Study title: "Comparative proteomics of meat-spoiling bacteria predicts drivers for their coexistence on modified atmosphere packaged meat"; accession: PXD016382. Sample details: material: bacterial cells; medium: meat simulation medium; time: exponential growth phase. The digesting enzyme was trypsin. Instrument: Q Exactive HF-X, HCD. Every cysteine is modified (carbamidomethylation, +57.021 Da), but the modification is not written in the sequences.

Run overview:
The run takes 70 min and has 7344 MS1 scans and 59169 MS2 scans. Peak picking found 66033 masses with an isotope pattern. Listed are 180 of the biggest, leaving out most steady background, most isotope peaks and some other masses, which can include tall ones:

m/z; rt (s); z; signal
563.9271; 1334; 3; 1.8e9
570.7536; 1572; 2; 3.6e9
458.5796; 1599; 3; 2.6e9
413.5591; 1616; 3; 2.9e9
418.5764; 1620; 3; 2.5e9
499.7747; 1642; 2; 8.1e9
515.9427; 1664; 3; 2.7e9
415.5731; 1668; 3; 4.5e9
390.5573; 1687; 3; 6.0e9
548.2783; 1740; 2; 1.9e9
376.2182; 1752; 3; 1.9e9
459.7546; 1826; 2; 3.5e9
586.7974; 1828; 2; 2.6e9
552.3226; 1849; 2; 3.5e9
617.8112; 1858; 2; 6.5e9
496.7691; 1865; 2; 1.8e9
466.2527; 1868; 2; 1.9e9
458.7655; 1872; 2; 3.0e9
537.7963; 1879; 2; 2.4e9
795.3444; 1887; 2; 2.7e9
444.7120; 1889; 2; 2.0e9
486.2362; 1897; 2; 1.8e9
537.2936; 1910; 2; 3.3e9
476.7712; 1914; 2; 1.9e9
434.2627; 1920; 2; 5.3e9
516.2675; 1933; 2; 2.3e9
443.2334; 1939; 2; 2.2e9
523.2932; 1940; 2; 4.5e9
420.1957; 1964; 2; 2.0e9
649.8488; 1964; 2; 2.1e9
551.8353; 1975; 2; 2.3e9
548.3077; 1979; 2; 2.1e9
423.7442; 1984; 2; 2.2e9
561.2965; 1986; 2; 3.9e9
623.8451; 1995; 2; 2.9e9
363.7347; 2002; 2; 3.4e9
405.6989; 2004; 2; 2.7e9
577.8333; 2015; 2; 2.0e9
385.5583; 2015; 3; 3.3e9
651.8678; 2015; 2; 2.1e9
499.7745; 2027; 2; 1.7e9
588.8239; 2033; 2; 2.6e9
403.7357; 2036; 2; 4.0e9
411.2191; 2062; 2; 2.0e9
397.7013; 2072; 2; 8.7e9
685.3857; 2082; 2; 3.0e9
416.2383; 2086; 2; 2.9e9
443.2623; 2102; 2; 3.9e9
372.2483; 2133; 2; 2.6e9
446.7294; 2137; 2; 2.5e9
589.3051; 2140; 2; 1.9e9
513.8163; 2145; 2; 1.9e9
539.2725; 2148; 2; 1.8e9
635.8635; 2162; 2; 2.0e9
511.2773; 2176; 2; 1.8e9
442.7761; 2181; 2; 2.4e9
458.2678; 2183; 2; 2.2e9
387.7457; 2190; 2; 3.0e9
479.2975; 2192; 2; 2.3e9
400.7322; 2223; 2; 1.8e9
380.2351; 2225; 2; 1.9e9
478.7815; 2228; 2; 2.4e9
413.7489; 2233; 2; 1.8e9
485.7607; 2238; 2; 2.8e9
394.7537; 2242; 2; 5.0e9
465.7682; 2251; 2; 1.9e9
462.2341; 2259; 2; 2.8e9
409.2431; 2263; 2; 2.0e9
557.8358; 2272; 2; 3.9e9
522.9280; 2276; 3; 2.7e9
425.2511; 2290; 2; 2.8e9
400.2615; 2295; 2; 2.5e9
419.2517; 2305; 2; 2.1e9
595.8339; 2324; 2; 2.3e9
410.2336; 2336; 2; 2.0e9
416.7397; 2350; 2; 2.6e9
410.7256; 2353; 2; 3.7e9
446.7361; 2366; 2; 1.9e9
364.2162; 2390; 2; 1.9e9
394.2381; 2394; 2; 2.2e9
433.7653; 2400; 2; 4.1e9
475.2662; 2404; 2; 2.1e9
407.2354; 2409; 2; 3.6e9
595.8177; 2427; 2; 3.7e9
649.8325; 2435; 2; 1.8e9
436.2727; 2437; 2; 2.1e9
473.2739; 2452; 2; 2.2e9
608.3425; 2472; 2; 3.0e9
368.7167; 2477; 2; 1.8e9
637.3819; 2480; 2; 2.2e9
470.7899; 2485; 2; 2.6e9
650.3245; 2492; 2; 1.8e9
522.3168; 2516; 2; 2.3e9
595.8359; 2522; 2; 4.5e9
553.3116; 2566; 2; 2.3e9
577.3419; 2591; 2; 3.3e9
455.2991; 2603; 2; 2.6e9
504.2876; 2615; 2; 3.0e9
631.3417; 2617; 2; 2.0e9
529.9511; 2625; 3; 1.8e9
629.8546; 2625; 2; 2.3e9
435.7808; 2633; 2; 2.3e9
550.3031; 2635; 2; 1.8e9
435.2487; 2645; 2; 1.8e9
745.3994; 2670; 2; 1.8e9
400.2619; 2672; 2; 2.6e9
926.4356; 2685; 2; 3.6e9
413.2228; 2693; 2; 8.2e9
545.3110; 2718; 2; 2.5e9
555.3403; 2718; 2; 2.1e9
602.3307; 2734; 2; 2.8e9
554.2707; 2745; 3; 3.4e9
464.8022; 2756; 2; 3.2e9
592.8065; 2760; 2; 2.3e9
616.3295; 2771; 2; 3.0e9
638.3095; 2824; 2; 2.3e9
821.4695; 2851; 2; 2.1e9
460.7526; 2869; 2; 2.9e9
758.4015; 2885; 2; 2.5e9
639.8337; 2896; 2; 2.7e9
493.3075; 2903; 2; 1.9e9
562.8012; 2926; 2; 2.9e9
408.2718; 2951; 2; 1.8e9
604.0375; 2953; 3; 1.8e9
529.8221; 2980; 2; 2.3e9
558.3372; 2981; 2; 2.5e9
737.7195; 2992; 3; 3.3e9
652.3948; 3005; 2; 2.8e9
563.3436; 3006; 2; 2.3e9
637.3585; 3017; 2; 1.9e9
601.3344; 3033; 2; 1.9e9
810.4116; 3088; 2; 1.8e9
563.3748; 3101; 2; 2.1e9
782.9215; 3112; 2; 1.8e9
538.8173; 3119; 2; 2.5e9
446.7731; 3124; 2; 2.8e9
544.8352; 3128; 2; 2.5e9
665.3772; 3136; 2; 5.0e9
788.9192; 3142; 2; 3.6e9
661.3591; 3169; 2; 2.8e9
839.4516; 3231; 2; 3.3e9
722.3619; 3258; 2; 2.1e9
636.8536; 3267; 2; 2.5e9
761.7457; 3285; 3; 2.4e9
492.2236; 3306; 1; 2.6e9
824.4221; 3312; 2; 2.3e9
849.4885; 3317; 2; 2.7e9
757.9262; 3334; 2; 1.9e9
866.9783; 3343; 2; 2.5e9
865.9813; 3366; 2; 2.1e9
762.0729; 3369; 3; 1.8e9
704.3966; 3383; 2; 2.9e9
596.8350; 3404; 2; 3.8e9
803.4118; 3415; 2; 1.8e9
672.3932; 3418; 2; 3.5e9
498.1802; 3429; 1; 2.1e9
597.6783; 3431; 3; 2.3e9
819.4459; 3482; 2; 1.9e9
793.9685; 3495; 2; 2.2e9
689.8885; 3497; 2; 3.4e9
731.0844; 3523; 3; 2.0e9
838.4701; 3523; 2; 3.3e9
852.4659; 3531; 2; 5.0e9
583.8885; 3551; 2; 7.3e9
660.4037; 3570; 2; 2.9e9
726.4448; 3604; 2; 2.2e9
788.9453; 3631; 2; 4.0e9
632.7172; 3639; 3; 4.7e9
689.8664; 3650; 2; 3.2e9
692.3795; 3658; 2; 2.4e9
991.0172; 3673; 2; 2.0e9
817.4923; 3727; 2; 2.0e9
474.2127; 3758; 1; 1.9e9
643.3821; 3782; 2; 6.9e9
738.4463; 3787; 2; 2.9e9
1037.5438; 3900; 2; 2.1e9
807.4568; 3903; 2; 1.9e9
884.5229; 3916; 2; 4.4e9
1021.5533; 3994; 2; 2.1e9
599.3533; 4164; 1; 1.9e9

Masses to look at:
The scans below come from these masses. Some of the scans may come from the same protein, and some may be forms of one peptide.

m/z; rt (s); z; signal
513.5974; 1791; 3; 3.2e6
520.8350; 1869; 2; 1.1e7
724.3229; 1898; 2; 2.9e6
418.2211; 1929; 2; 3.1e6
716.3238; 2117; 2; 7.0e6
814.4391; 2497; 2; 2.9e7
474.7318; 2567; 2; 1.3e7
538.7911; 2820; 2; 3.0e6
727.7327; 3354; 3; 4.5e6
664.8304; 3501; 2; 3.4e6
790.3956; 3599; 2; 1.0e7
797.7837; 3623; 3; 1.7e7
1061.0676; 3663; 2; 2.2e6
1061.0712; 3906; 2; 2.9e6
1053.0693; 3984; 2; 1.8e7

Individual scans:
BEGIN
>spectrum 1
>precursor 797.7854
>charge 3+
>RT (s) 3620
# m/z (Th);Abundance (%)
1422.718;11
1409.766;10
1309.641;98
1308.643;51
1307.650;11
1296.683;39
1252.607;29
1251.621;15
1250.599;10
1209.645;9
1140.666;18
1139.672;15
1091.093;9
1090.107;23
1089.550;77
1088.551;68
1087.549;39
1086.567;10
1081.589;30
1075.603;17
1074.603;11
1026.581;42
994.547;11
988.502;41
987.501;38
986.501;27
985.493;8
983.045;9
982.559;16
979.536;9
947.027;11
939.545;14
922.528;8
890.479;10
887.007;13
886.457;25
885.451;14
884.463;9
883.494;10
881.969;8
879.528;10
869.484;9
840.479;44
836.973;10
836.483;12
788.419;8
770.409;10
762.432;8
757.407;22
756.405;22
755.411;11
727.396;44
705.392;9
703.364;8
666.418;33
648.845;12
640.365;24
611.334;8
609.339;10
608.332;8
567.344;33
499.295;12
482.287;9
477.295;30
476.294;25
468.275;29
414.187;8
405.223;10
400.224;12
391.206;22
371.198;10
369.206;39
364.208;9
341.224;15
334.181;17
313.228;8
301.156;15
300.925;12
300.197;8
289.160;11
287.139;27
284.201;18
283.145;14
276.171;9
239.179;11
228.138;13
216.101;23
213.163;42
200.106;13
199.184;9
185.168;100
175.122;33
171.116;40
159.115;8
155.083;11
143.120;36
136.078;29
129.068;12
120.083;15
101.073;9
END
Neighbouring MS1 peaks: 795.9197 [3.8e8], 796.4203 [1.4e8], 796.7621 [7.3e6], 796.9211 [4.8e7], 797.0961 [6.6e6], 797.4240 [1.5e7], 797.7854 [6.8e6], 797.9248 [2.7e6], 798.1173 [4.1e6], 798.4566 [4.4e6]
Candidates:
#1 VISQALQELISQSDNVVVVGHR (99%)
Peaks accounted for: y1 175.122; y3 369.206; y4 468.275; y5 567.344; y6 666.418; y8 879.528; y9 994.547; y10 1081.589; y11 1209.645; y12 1296.683; y12^2+ 648.845; y13 1409.766; y13^2+ 705.392; y16^2+ 890.479; y17^2+ 947.027; y20^2+ 1090.107; b2 213.163; b3 300.197; b5 499.295; b8 869.484; b9 982.559; y16-17^2+ 881.969; a2 185.168; internal SQA 287.139; internal LQE 371.198; internal ISQA 400.224; Imm-Q 101.073

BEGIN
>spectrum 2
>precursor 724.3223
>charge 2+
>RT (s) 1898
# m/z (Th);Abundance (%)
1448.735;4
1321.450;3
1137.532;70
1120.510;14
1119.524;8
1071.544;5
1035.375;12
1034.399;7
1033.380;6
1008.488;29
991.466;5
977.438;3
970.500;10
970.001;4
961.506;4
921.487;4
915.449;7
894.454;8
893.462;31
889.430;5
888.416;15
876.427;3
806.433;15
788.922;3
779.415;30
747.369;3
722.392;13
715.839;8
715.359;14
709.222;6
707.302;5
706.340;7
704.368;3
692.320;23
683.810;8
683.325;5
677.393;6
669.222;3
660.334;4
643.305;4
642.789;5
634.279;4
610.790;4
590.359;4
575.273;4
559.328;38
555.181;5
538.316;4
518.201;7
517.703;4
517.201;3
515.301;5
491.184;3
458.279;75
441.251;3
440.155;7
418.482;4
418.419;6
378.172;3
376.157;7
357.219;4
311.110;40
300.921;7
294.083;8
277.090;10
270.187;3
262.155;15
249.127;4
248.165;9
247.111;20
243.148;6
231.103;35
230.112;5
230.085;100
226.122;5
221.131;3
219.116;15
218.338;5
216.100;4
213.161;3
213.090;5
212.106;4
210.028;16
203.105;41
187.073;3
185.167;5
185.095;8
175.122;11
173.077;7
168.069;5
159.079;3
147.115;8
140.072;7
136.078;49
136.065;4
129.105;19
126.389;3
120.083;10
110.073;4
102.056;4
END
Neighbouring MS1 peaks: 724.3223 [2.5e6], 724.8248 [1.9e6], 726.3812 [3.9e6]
Candidates:
#1 YM[Oxidation]EDNGYTPVSR (99%)
Peaks accounted for: y1 175.122; y2 262.155; y4 458.279; y5 559.328; y6 722.392; y7 779.415; y8 893.462; y9 1008.488; y10 1137.532; y11^2+ 642.789; b2 311.110; b3 440.155; b4 555.181; b5 669.222; y4-17 441.251; y8-17 876.427; y9-17 991.466; y10-18 1119.524; y10-17 1120.510; y11-64^2+ 610.790; y11-17^2+ 634.279; b2-64 247.111; b3-64 376.157; b4-64 491.184; b6-17 709.222; prec-64^2+ 692.320; internal M[Oxidation]E 277.090; Imm-E 102.056; Imm-Y 136.078

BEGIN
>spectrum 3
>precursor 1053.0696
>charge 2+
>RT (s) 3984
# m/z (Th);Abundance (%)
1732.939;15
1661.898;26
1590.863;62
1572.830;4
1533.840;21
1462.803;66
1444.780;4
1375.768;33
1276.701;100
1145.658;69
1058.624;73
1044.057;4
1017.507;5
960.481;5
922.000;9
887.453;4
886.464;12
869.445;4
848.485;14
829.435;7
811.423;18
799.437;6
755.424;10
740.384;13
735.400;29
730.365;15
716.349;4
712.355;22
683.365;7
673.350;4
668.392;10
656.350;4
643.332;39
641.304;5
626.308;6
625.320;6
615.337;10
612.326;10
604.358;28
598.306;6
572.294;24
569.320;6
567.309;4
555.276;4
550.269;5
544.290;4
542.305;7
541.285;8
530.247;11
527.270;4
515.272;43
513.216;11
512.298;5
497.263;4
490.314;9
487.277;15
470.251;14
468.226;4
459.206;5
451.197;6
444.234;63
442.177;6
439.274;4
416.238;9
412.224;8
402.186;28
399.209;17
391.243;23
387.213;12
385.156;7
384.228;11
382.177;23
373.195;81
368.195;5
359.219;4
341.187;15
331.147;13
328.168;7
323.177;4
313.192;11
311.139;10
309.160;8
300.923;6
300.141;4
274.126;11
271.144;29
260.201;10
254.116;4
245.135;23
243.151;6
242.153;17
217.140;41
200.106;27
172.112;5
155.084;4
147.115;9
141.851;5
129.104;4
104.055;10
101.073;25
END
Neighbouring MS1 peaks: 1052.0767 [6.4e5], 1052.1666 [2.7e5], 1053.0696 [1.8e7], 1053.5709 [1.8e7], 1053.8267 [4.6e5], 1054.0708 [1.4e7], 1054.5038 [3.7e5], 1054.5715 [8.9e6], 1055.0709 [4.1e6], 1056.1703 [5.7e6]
Candidates:
#1 MIQAAGASVMSPLLMNVMLK (99%)
Peaks accounted for: y1 147.115; y2 260.201; y3 391.243; y4 490.314; y5 604.358; y6 735.400; y7 848.485; y9 1058.624; y10 1145.658; y11 1276.701; y12 1375.768; y13 1462.803; y14 1533.840; y15 1590.863; y16 1661.898; y17 1732.939; b2 245.135; b3 373.195; b4 444.234; b5 515.272; b6 572.294; b7 643.332; b8 730.365; b9 829.435; b10 960.481; y1-18 129.104; y18-18^2+ 922.000; b5-18 497.263; b7-18 625.320; b7-17 626.308; b8-18 712.355; b9-18 811.423; a2 217.140; a4 416.238; a5 487.277; a7 615.337; prec-18^2+ 1044.057; internal QA-28 172.112; internal QA 200.106; internal IQ 242.153; internal QAA 271.144; internal IQA 313.192; internal QAAG 328.168; internal IQAA 384.228; internal PLLMN 569.320; internal PLLMNV 668.392; Imm-Q 101.073; Imm-M 104.055

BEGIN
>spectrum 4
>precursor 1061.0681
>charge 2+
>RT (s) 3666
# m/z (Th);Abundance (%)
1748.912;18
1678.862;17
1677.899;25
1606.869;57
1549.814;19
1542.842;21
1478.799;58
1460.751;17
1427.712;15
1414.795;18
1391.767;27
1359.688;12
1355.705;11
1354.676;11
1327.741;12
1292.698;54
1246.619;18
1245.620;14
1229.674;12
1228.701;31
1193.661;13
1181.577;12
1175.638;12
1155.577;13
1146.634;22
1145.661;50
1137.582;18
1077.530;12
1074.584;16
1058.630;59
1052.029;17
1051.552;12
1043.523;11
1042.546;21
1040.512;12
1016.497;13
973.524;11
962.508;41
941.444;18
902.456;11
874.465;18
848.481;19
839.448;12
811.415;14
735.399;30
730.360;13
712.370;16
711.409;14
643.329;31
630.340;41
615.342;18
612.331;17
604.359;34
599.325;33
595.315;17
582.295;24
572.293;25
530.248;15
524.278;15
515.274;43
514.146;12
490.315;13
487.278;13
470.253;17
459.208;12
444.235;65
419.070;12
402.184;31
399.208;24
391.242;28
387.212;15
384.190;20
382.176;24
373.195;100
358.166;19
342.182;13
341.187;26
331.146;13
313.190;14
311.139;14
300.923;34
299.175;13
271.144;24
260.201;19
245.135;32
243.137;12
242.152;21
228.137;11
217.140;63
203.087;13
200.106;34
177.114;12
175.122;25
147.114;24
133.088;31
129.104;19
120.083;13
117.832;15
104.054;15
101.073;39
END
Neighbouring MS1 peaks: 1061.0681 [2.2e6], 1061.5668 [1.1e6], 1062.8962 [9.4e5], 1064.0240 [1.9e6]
Against scan 3, this peptide measures about 16.00 Da heavier. Recurring here: scan 3's y2, y3, y4, y5, y6, y7, y9 and y10. Moved by the same mass: scan 3's y11 to 1292.698, y12 to 1391.767, y13 to 1478.799, y14 to 1549.814, y15 to 1606.869.
Candidates:
#1 MIQAAGASVM[Oxidation]SPLLMNVMLK (99%)
Peaks accounted for: y1 147.114; y2 260.201; y3 391.242; y4 490.315; y5 604.359; y6 735.399; y7 848.481; y9 1058.630; y10 1145.661; y11 1292.698; y12 1391.767; y13 1478.799; y14 1549.814; y15 1606.869; y16 1677.899; y16^2+ 839.448; y17 1748.912; b2 245.135; b3 373.195; b4 444.235; b5 515.274; b6 572.293; b7 643.329; b8 730.360; y1-18 129.104; y11-64 1228.701; y13-64 1414.795; b9-18 811.415; a2 217.140; a5 487.278; internal QA 200.106; internal IQ 242.152; internal QAA 271.144; internal IQA 313.190; Imm-Q 101.073; Imm-M 104.054

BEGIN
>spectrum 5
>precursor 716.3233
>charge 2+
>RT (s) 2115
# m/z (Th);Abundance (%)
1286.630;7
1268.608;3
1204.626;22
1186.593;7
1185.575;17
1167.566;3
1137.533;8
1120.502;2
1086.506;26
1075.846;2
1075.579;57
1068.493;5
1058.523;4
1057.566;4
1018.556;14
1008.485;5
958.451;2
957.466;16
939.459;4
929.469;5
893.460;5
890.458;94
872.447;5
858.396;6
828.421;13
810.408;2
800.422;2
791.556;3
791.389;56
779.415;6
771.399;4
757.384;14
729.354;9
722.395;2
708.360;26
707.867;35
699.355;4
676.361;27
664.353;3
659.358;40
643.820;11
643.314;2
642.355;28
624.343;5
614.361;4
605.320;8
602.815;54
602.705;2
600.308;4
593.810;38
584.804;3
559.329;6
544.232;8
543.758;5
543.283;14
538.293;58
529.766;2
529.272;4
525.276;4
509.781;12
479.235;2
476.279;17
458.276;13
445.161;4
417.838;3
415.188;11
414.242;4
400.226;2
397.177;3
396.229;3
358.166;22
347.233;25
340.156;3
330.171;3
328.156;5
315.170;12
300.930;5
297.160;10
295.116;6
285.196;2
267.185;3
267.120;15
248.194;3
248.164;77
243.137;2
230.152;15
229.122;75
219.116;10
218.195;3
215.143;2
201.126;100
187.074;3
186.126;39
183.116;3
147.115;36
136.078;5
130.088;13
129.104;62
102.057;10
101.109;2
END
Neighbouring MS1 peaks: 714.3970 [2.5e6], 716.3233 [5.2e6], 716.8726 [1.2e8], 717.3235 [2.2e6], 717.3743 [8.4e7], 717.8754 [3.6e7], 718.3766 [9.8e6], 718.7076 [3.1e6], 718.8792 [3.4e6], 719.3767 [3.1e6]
Against scan 2, this peptide measures about 16.00 Da lighter. The peaks in common include that scan's y4, y5, y6, y7, y8, y9 and y10. Shifted by that mass: that scan's b2 to 295.116.
Candidates:
#1 YMEDNGYTPVSR (90%)
Peaks accounted for: y4 458.276; y5 559.329; y6 722.395; y7 779.415; y8 893.460; y9 1008.485; y10 1137.533; b2 295.116; y10-17 1120.502; a2 267.120; Imm-E 102.057; Imm-Y 136.078
Further peaks fit a co-eluting peptide: DLEGKVDAEEVTK (2+), giving y1 147.115; b2 229.122; y2 248.164; y3 347.233; b3 358.166; b4 415.188; y4 476.279; b5 543.283; y5 605.320; b6 642.355; y6 676.361; b7 757.384; y7 791.389; b8 828.421; y8 890.458; b9 957.466; y9 1018.556; y10 1075.579; b10 1086.506; b11 1185.575; y11 1204.626; b12 1286.630

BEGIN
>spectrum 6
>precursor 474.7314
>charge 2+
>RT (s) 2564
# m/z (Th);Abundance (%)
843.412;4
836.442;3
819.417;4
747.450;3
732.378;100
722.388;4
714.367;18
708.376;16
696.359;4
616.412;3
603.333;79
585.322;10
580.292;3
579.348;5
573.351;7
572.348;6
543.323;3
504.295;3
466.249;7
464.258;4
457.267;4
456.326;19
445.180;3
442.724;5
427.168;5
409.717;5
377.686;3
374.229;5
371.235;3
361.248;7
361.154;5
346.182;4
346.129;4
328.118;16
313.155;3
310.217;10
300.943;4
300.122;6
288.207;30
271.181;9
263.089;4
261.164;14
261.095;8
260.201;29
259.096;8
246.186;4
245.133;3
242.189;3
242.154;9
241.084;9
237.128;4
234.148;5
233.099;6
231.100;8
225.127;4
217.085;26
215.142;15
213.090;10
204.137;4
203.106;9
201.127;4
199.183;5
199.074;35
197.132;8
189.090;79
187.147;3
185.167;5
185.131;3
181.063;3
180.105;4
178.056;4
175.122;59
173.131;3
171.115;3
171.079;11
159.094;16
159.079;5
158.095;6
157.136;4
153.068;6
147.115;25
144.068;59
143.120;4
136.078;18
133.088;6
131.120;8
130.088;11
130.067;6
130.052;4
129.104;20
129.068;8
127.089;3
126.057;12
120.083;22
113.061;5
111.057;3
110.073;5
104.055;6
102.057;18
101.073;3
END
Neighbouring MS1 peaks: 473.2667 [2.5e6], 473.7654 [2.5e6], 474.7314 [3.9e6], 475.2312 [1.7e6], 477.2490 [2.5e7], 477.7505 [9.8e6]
Candidates:
#1 DTEEWLR (70%)
Peaks accounted for: y1 175.122; y2 288.207; y4 603.333; y5 732.378; b2 217.085; b3 346.129; y1-17 158.095; y2-17 271.181; y3-17 457.267; y4-18 585.322; y5-18 714.367; b2-18 199.074; b3-18 328.118; a2 189.090; internal TE-28 203.106; internal TE-18 213.090; internal TE 231.100; internal EE-18 241.084; internal EE 259.096; internal EEW-18 427.168; internal EEW 445.180; Imm-E 102.057; Imm-W 159.094

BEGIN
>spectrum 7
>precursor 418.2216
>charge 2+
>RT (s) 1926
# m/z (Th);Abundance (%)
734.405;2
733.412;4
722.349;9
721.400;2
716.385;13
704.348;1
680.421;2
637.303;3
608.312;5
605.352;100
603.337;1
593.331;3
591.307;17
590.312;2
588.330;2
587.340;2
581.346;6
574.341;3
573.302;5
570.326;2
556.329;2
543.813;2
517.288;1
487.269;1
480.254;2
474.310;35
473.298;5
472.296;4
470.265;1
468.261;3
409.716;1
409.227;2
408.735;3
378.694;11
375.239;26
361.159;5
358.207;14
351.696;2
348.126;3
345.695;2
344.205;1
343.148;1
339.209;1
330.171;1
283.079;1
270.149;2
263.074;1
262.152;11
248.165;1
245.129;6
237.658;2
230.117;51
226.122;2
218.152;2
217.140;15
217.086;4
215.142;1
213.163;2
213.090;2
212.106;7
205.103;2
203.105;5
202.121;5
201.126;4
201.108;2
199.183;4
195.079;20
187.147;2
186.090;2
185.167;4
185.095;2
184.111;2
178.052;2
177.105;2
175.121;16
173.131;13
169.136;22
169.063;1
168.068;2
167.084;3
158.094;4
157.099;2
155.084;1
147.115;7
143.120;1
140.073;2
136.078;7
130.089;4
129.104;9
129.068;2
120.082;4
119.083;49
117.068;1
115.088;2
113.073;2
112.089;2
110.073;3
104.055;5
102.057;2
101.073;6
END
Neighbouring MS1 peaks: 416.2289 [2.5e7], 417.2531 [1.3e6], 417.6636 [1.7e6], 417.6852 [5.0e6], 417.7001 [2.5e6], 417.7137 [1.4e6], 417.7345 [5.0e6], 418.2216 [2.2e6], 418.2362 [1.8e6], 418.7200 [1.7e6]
Candidates: no confident match

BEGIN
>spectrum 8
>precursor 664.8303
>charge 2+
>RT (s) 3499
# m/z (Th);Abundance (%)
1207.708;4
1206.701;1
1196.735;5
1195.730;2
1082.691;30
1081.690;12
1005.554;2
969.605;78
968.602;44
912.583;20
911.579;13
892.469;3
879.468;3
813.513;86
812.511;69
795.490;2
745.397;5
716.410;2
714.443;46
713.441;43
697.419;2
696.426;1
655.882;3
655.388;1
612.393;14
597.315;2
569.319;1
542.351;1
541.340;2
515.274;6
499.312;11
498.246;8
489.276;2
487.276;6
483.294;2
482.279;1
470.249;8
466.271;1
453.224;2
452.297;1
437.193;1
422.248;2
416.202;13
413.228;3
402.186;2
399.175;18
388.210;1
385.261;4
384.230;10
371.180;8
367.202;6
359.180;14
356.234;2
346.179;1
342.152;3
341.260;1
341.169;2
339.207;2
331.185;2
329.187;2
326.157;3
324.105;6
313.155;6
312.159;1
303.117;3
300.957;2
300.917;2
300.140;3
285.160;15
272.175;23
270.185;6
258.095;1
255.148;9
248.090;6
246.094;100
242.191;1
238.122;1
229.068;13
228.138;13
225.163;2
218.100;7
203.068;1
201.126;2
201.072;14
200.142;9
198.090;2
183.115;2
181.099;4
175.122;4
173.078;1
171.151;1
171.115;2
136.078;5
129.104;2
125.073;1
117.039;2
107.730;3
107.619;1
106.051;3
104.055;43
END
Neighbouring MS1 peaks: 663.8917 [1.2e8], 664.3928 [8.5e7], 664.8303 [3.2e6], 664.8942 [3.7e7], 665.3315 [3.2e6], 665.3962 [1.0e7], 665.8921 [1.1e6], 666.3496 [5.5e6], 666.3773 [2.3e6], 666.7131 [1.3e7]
Candidates:
#1 YCIFPVDWTK (85%)
Peaks accounted for: y6 745.397; y7 892.469; y8 1005.554; b2 324.105; b3 437.193; y1-18 129.104; Imm-Y 136.078

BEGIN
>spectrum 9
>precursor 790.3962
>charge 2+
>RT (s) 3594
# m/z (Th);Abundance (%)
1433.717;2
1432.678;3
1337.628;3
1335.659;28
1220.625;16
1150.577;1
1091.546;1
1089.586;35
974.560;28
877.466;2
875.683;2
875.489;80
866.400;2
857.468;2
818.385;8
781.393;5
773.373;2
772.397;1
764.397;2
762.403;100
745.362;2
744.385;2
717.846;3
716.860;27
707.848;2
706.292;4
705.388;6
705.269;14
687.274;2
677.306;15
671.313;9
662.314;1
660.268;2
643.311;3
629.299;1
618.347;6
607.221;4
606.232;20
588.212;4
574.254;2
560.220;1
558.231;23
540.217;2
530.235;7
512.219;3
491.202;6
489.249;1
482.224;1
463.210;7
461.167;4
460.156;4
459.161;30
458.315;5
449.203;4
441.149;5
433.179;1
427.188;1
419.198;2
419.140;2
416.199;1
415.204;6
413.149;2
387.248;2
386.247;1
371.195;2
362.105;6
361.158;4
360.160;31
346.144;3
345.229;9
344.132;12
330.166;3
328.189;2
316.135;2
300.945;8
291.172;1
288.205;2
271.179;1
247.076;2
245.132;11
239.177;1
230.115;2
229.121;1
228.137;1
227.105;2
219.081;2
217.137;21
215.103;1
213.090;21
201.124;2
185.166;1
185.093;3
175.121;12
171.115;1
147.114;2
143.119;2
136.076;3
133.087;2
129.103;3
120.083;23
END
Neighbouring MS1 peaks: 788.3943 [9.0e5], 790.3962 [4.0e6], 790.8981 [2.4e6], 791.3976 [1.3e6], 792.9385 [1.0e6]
Candidates:
#1 FPDMDVIGSCLGIR (99%)
Peaks accounted for: y1 175.121; y2 288.205; y3 345.229; y4 458.315; y5 618.347; y6 705.388; y7 762.403; y8 875.489; y9 974.560; y10 1089.586; y11 1220.625; y12 1335.659; y13^2+ 716.860; b2 245.132; b3 360.160; b4 491.202; b5 606.232; b7 818.385; y2-17 271.179; y7-18 744.385; y13-18^2+ 707.848; a2 217.137; a4 463.210; prec-18^2+ 781.393; internal IG-28 143.119; internal IG 171.115; internal PD-28 185.093; internal PD 213.090; internal DV 215.103; internal DM-28 219.081; internal DM 247.076; internal DVI 328.189; internal PDM 344.132; internal SCL 361.158; internal DMD 362.105; internal PDMD 459.161; internal PDMDV 558.231; internal PDMDVI 671.313; Imm-F 120.083

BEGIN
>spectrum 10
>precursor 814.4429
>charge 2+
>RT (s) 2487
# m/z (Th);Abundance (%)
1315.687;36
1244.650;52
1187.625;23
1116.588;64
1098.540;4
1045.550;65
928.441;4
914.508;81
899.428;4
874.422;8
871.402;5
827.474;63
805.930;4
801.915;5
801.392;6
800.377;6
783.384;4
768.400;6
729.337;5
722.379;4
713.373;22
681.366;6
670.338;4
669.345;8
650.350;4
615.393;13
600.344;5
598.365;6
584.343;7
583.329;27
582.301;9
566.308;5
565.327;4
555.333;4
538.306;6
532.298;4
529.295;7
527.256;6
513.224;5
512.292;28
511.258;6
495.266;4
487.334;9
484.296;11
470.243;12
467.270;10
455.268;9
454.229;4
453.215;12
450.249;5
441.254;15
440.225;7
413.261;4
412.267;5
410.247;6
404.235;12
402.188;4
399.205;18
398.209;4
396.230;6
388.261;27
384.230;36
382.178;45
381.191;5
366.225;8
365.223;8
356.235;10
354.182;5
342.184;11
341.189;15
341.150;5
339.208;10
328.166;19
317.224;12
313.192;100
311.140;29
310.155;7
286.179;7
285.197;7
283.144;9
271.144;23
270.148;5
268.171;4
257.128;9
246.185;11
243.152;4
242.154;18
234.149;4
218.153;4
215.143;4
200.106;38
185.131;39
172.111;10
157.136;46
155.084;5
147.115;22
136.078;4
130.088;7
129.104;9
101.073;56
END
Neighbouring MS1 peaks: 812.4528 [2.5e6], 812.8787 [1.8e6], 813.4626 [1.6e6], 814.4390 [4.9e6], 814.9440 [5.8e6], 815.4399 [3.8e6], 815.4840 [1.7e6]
Candidates:
#1 AIQAGAAMSPDQVAAVK (99%)
Peaks accounted for: y1 147.115; y2 246.185; y3 317.224; y4 388.261; y5 487.334; y6 615.393; y8 827.474; y9 914.508; y10 1045.550; y11 1116.588; y12 1187.625; y13 1244.650; y14 1315.687; y15^2+ 722.379; b2 185.131; b3 313.192; b4 384.230; b5 441.254; b6 512.292; b7 583.329; y1-18 129.104; y1-17 130.088; y6-17 598.365; y15-18^2+ 713.373; b6-17 495.266; b7-17 566.308; a2 157.136; a3 285.197; a4 356.235; a6 484.296; a7 555.333; prec-17^2+ 805.930; internal QA-28 172.111; internal QA 200.106; internal IQ 242.154; internal QAG 257.128; internal AGAA 271.144; internal QAGA 328.166; internal PDQ 341.150; internal PDQVA 511.258; internal PDQVAA 582.301; Imm-Q 101.073

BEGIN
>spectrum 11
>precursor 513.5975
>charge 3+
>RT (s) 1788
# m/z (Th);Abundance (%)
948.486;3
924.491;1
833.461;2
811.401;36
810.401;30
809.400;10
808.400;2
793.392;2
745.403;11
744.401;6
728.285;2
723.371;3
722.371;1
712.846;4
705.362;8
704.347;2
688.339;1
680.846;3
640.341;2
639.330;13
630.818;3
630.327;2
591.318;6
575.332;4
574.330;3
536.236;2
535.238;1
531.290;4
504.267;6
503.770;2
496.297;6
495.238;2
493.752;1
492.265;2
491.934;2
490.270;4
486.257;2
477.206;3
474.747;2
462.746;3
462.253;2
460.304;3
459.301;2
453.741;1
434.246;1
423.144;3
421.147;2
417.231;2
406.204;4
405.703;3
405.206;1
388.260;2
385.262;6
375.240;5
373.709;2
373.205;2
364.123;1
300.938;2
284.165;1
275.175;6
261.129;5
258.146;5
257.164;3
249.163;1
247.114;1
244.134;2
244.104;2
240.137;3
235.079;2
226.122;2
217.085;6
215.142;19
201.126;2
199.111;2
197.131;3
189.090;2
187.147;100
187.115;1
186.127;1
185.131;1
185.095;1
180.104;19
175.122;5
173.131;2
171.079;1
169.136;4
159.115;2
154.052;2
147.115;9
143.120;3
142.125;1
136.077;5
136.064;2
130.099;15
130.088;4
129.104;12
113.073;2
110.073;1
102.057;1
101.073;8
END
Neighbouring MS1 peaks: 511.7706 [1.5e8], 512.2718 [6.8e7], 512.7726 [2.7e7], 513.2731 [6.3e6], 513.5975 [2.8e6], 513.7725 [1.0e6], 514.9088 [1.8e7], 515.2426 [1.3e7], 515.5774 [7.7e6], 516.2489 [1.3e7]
Candidates:
#1 LM[Oxidation]SEIDKNTDVTR with an M+1 precursor (90%)
Peaks accounted for: y1 175.122; y3 375.240; y4 490.270; y5 591.318; y6 705.362; y7 833.461; y7^2+ 417.231; y8 948.486; y8^2+ 474.747; y9^2+ 531.290; y11^2+ 639.330; y12^2+ 712.846; b2 261.129; b4 477.206; y6-17 688.339; y11-18^2+ 630.327; y11-17^2+ 630.818; y12-64^2+ 680.846; b2-64 197.131; b3-64 284.165; Imm-E 102.057

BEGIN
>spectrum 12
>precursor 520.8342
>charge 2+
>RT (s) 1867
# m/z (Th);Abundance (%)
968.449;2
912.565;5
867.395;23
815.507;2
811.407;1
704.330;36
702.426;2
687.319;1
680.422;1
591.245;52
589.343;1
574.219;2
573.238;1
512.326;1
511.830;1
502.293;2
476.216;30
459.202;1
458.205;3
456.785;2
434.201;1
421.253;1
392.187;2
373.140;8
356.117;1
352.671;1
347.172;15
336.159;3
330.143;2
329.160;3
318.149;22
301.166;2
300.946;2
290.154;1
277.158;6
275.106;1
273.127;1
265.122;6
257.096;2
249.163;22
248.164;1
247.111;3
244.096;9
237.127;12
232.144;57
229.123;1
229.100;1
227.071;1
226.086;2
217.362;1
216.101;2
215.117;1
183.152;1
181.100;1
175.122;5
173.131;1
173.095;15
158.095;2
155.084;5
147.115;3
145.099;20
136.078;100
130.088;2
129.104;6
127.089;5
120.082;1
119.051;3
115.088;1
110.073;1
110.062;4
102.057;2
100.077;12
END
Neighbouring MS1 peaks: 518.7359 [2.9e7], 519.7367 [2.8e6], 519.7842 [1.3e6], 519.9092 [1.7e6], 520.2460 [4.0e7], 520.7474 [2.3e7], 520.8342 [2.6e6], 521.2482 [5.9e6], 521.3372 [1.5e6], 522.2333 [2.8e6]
Candidates:
#1 KPIINNITK (90%)
Peaks accounted for: y1 147.115; y2 248.164; y5 589.343; y6 702.426; y7 815.507; y8 912.565; y8^2+ 456.785; b6 680.422; y1-18 129.104; y1-17 130.088; prec-18^2+ 511.830; prec-17^2+ 512.326

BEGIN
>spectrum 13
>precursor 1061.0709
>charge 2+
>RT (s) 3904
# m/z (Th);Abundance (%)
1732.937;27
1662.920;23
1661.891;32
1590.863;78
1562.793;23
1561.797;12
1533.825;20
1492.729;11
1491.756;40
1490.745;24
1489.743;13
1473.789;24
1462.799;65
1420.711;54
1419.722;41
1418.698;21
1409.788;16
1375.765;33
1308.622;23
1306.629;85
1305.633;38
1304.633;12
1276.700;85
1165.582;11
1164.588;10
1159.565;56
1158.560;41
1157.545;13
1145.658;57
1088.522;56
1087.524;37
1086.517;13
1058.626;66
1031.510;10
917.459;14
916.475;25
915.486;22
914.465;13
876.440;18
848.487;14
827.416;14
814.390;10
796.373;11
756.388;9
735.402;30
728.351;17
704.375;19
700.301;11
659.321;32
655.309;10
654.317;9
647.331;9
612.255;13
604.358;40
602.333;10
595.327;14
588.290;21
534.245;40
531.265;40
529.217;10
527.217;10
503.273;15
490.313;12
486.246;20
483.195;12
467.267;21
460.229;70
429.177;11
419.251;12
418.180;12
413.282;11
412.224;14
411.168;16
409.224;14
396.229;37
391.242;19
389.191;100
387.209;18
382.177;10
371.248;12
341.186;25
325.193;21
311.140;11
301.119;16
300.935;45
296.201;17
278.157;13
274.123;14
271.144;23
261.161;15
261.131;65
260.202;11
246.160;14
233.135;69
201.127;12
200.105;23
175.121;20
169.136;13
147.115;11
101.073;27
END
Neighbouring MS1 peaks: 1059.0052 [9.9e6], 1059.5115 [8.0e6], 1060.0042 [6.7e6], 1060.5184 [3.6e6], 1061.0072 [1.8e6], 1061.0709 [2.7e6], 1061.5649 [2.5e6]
Same precursor as scan 4, but 4 min later. A modification may sit on another residue here, which would move the fragments between the two sites. Recurring here: scan 4's y2, y3, y4, y5, y6, y7, y9 and y10.
Candidates:
#1 M[Oxidation]IQAAGASVMSPLLMNVMLK (99%)
Peaks accounted for: y1 147.115; y2 260.202; y3 391.242; y4 490.313; y5 604.358; y6 735.402; y7 848.487; y9 1058.626; y10 1145.658; y11 1276.700; y12 1375.765; y13 1462.799; y14 1533.825; y15 1590.863; y16 1661.891; y17 1732.937; b2 261.131; b3 389.191; b4 460.229; b5 531.265; b6 588.290; b7 659.321; b3-64 325.193; b4-64 396.229; b5-64 467.267; b7-64 595.327; b8-18 728.351; b9-18 827.416; a2 233.135; a5 503.273; internal QA 200.105; internal QAA 271.144; Imm-Q 101.073

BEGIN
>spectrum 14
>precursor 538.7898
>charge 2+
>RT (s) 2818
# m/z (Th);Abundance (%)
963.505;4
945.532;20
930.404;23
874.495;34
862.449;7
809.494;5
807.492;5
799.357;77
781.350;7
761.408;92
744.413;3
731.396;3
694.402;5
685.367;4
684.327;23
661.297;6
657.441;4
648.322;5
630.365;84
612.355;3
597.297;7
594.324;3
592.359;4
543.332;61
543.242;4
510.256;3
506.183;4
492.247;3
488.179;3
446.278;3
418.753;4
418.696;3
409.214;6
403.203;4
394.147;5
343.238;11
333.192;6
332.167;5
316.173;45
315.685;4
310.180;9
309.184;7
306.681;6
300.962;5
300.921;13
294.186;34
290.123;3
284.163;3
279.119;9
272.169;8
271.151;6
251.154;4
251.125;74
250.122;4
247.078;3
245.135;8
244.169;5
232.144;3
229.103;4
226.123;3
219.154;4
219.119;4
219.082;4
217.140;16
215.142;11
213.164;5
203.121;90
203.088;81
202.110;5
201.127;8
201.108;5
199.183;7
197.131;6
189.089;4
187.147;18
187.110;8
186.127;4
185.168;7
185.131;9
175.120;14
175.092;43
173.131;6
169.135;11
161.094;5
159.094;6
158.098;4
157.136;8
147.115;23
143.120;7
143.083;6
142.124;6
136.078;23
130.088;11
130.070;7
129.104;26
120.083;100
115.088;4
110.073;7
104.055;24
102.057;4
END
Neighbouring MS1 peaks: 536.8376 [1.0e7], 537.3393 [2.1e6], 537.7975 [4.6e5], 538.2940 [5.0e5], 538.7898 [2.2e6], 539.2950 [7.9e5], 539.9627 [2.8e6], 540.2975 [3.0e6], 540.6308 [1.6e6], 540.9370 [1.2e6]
Candidates:
#1 MAIMSPITGR (99%)
Peaks accounted for: y1 175.120; y2 232.144; y3 333.192; y4 446.278; y5 543.332; y5^2+ 272.169; y6 630.365; y6^2+ 315.685; y7 761.408; y8 874.495; y9 945.532; b2 203.088; b3 316.173; y6-18 612.355; y6-18^2+ 306.681; a2 175.092; internal IMS 332.167; internal AIMS 403.203; Imm-M 104.055

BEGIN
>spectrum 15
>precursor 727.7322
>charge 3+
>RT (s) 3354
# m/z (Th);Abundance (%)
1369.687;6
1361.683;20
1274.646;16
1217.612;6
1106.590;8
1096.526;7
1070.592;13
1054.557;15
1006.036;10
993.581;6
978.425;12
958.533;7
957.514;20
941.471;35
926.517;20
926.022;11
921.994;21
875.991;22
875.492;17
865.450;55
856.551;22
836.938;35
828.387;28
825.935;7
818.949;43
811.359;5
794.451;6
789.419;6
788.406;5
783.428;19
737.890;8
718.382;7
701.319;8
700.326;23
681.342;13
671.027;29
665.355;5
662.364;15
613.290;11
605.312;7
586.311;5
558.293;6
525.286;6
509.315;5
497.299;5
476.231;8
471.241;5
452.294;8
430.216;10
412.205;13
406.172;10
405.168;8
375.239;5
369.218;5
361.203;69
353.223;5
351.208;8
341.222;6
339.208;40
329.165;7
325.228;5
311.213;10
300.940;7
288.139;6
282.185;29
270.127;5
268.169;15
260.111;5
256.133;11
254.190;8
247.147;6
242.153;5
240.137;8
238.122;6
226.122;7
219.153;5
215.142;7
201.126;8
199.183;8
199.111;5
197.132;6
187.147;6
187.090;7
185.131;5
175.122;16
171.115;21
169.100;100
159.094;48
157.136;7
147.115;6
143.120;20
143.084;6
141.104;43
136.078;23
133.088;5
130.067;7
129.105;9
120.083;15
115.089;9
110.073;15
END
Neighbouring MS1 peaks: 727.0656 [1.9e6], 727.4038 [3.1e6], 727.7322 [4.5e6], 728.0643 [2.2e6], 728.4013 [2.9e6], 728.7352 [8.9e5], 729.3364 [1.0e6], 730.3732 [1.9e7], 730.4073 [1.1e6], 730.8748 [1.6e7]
Candidates:
#1 VAPAIGPTLSGYIIQSHDWR (99%)
Peaks accounted for: y1 175.122; y2 361.203; y3 476.231; y4 613.290; y5 700.326; y6 828.387; y7 941.471; y7^2+ 471.241; y8 1054.557; y10 1274.646; y11 1361.683; y11^2+ 681.342; y12^2+ 737.890; y13^2+ 788.406; y14^2+ 836.938; y15^2+ 865.450; y16^2+ 921.994; y17^2+ 957.514; y18^2+ 1006.036; y18^3+ 671.027; b2 171.115; b3 268.169; b4 339.208; b5 452.294; b6 509.315; y6-17 811.359; a2 143.120; a4 311.213; internal AP-28 141.104; internal AI-28 157.136; internal AP 169.100; internal AI 185.131; internal TL-28 187.147; internal TL-18 197.132; internal PT 199.111; internal LS 201.126; internal TL 215.142; internal GPT-18 238.122; internal APA 240.137; internal IQ 242.153; internal GPT 256.133; internal PAI 282.185; internal APAI 353.223; internal IGPT 369.218; Imm-H 110.073; Imm-Y 136.078; Imm-W 159.094

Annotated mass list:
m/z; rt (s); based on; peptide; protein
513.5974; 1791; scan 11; LM[Oxidation]SEIDKNTDVTR with an M+1 precursor; cdnD
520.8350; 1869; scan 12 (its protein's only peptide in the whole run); KPIINNITK; Putative membrane protein (A0A2X0RVV5) (rests on one peptide)
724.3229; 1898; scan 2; YM[Oxidation]EDNGYTPVSR; Putative disulfide oxidoreductase YuzD (A0A2X0S6Z3)
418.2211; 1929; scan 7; unknown; -
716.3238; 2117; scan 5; YMEDNGYTPVSR; Putative disulfide oxidoreductase YuzD (A0A2X0S6Z3)
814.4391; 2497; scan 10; AIQAGAAMSPDQVAAVK; MFS transporter (A0A1D2LPV2)
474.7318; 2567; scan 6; DTEEWLR (uncertain); Putative disulfide oxidoreductase YuzD (A0A2X0S6Z3), if the peptide is right
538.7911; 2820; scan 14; MAIMSPITGR; MFS transporter (A0A1D2LPV2)
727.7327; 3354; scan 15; VAPAIGPTLSGYIIQSHDWR; MFS transporter (A0A1D2LPV2)
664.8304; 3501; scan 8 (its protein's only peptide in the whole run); YCIFPVDWTK; Uncharacterized protein (A0A1D2KA00) (rests on one peptide)
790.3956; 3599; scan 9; FPDMDVIGSCLGIR; cdnD
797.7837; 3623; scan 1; VISQALQELISQSDNVVVVGHR; cdnD
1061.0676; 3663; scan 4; MIQAAGASVM[Oxidation]SPLLMNVMLK; MFS transporter (A0A1D2LPV2)
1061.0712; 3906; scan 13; M[Oxidation]IQAAGASVMSPLLMNVMLK; MFS transporter (A0A1D2LPV2)
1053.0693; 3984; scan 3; MIQAAGASVMSPLLMNVMLK; MFS transporter (A0A1D2LPV2)

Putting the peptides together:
- Scans 1, 9 and 11: 3 peptides of Cyclic-di-AMP phosphodiesterase (cdnD, A0A1D2KFL5). These scans cover residues 327-362 and 388-400 of its 659 residues.
- Scans 3, 4, 10, 13, 14 and 15: 4 peptides of MFS transporter (BTBSAS_140047, A0A1D2LPV2). These scans cover residues 109-128, 148-167, 314-323 and 436-452 of its 493 residues.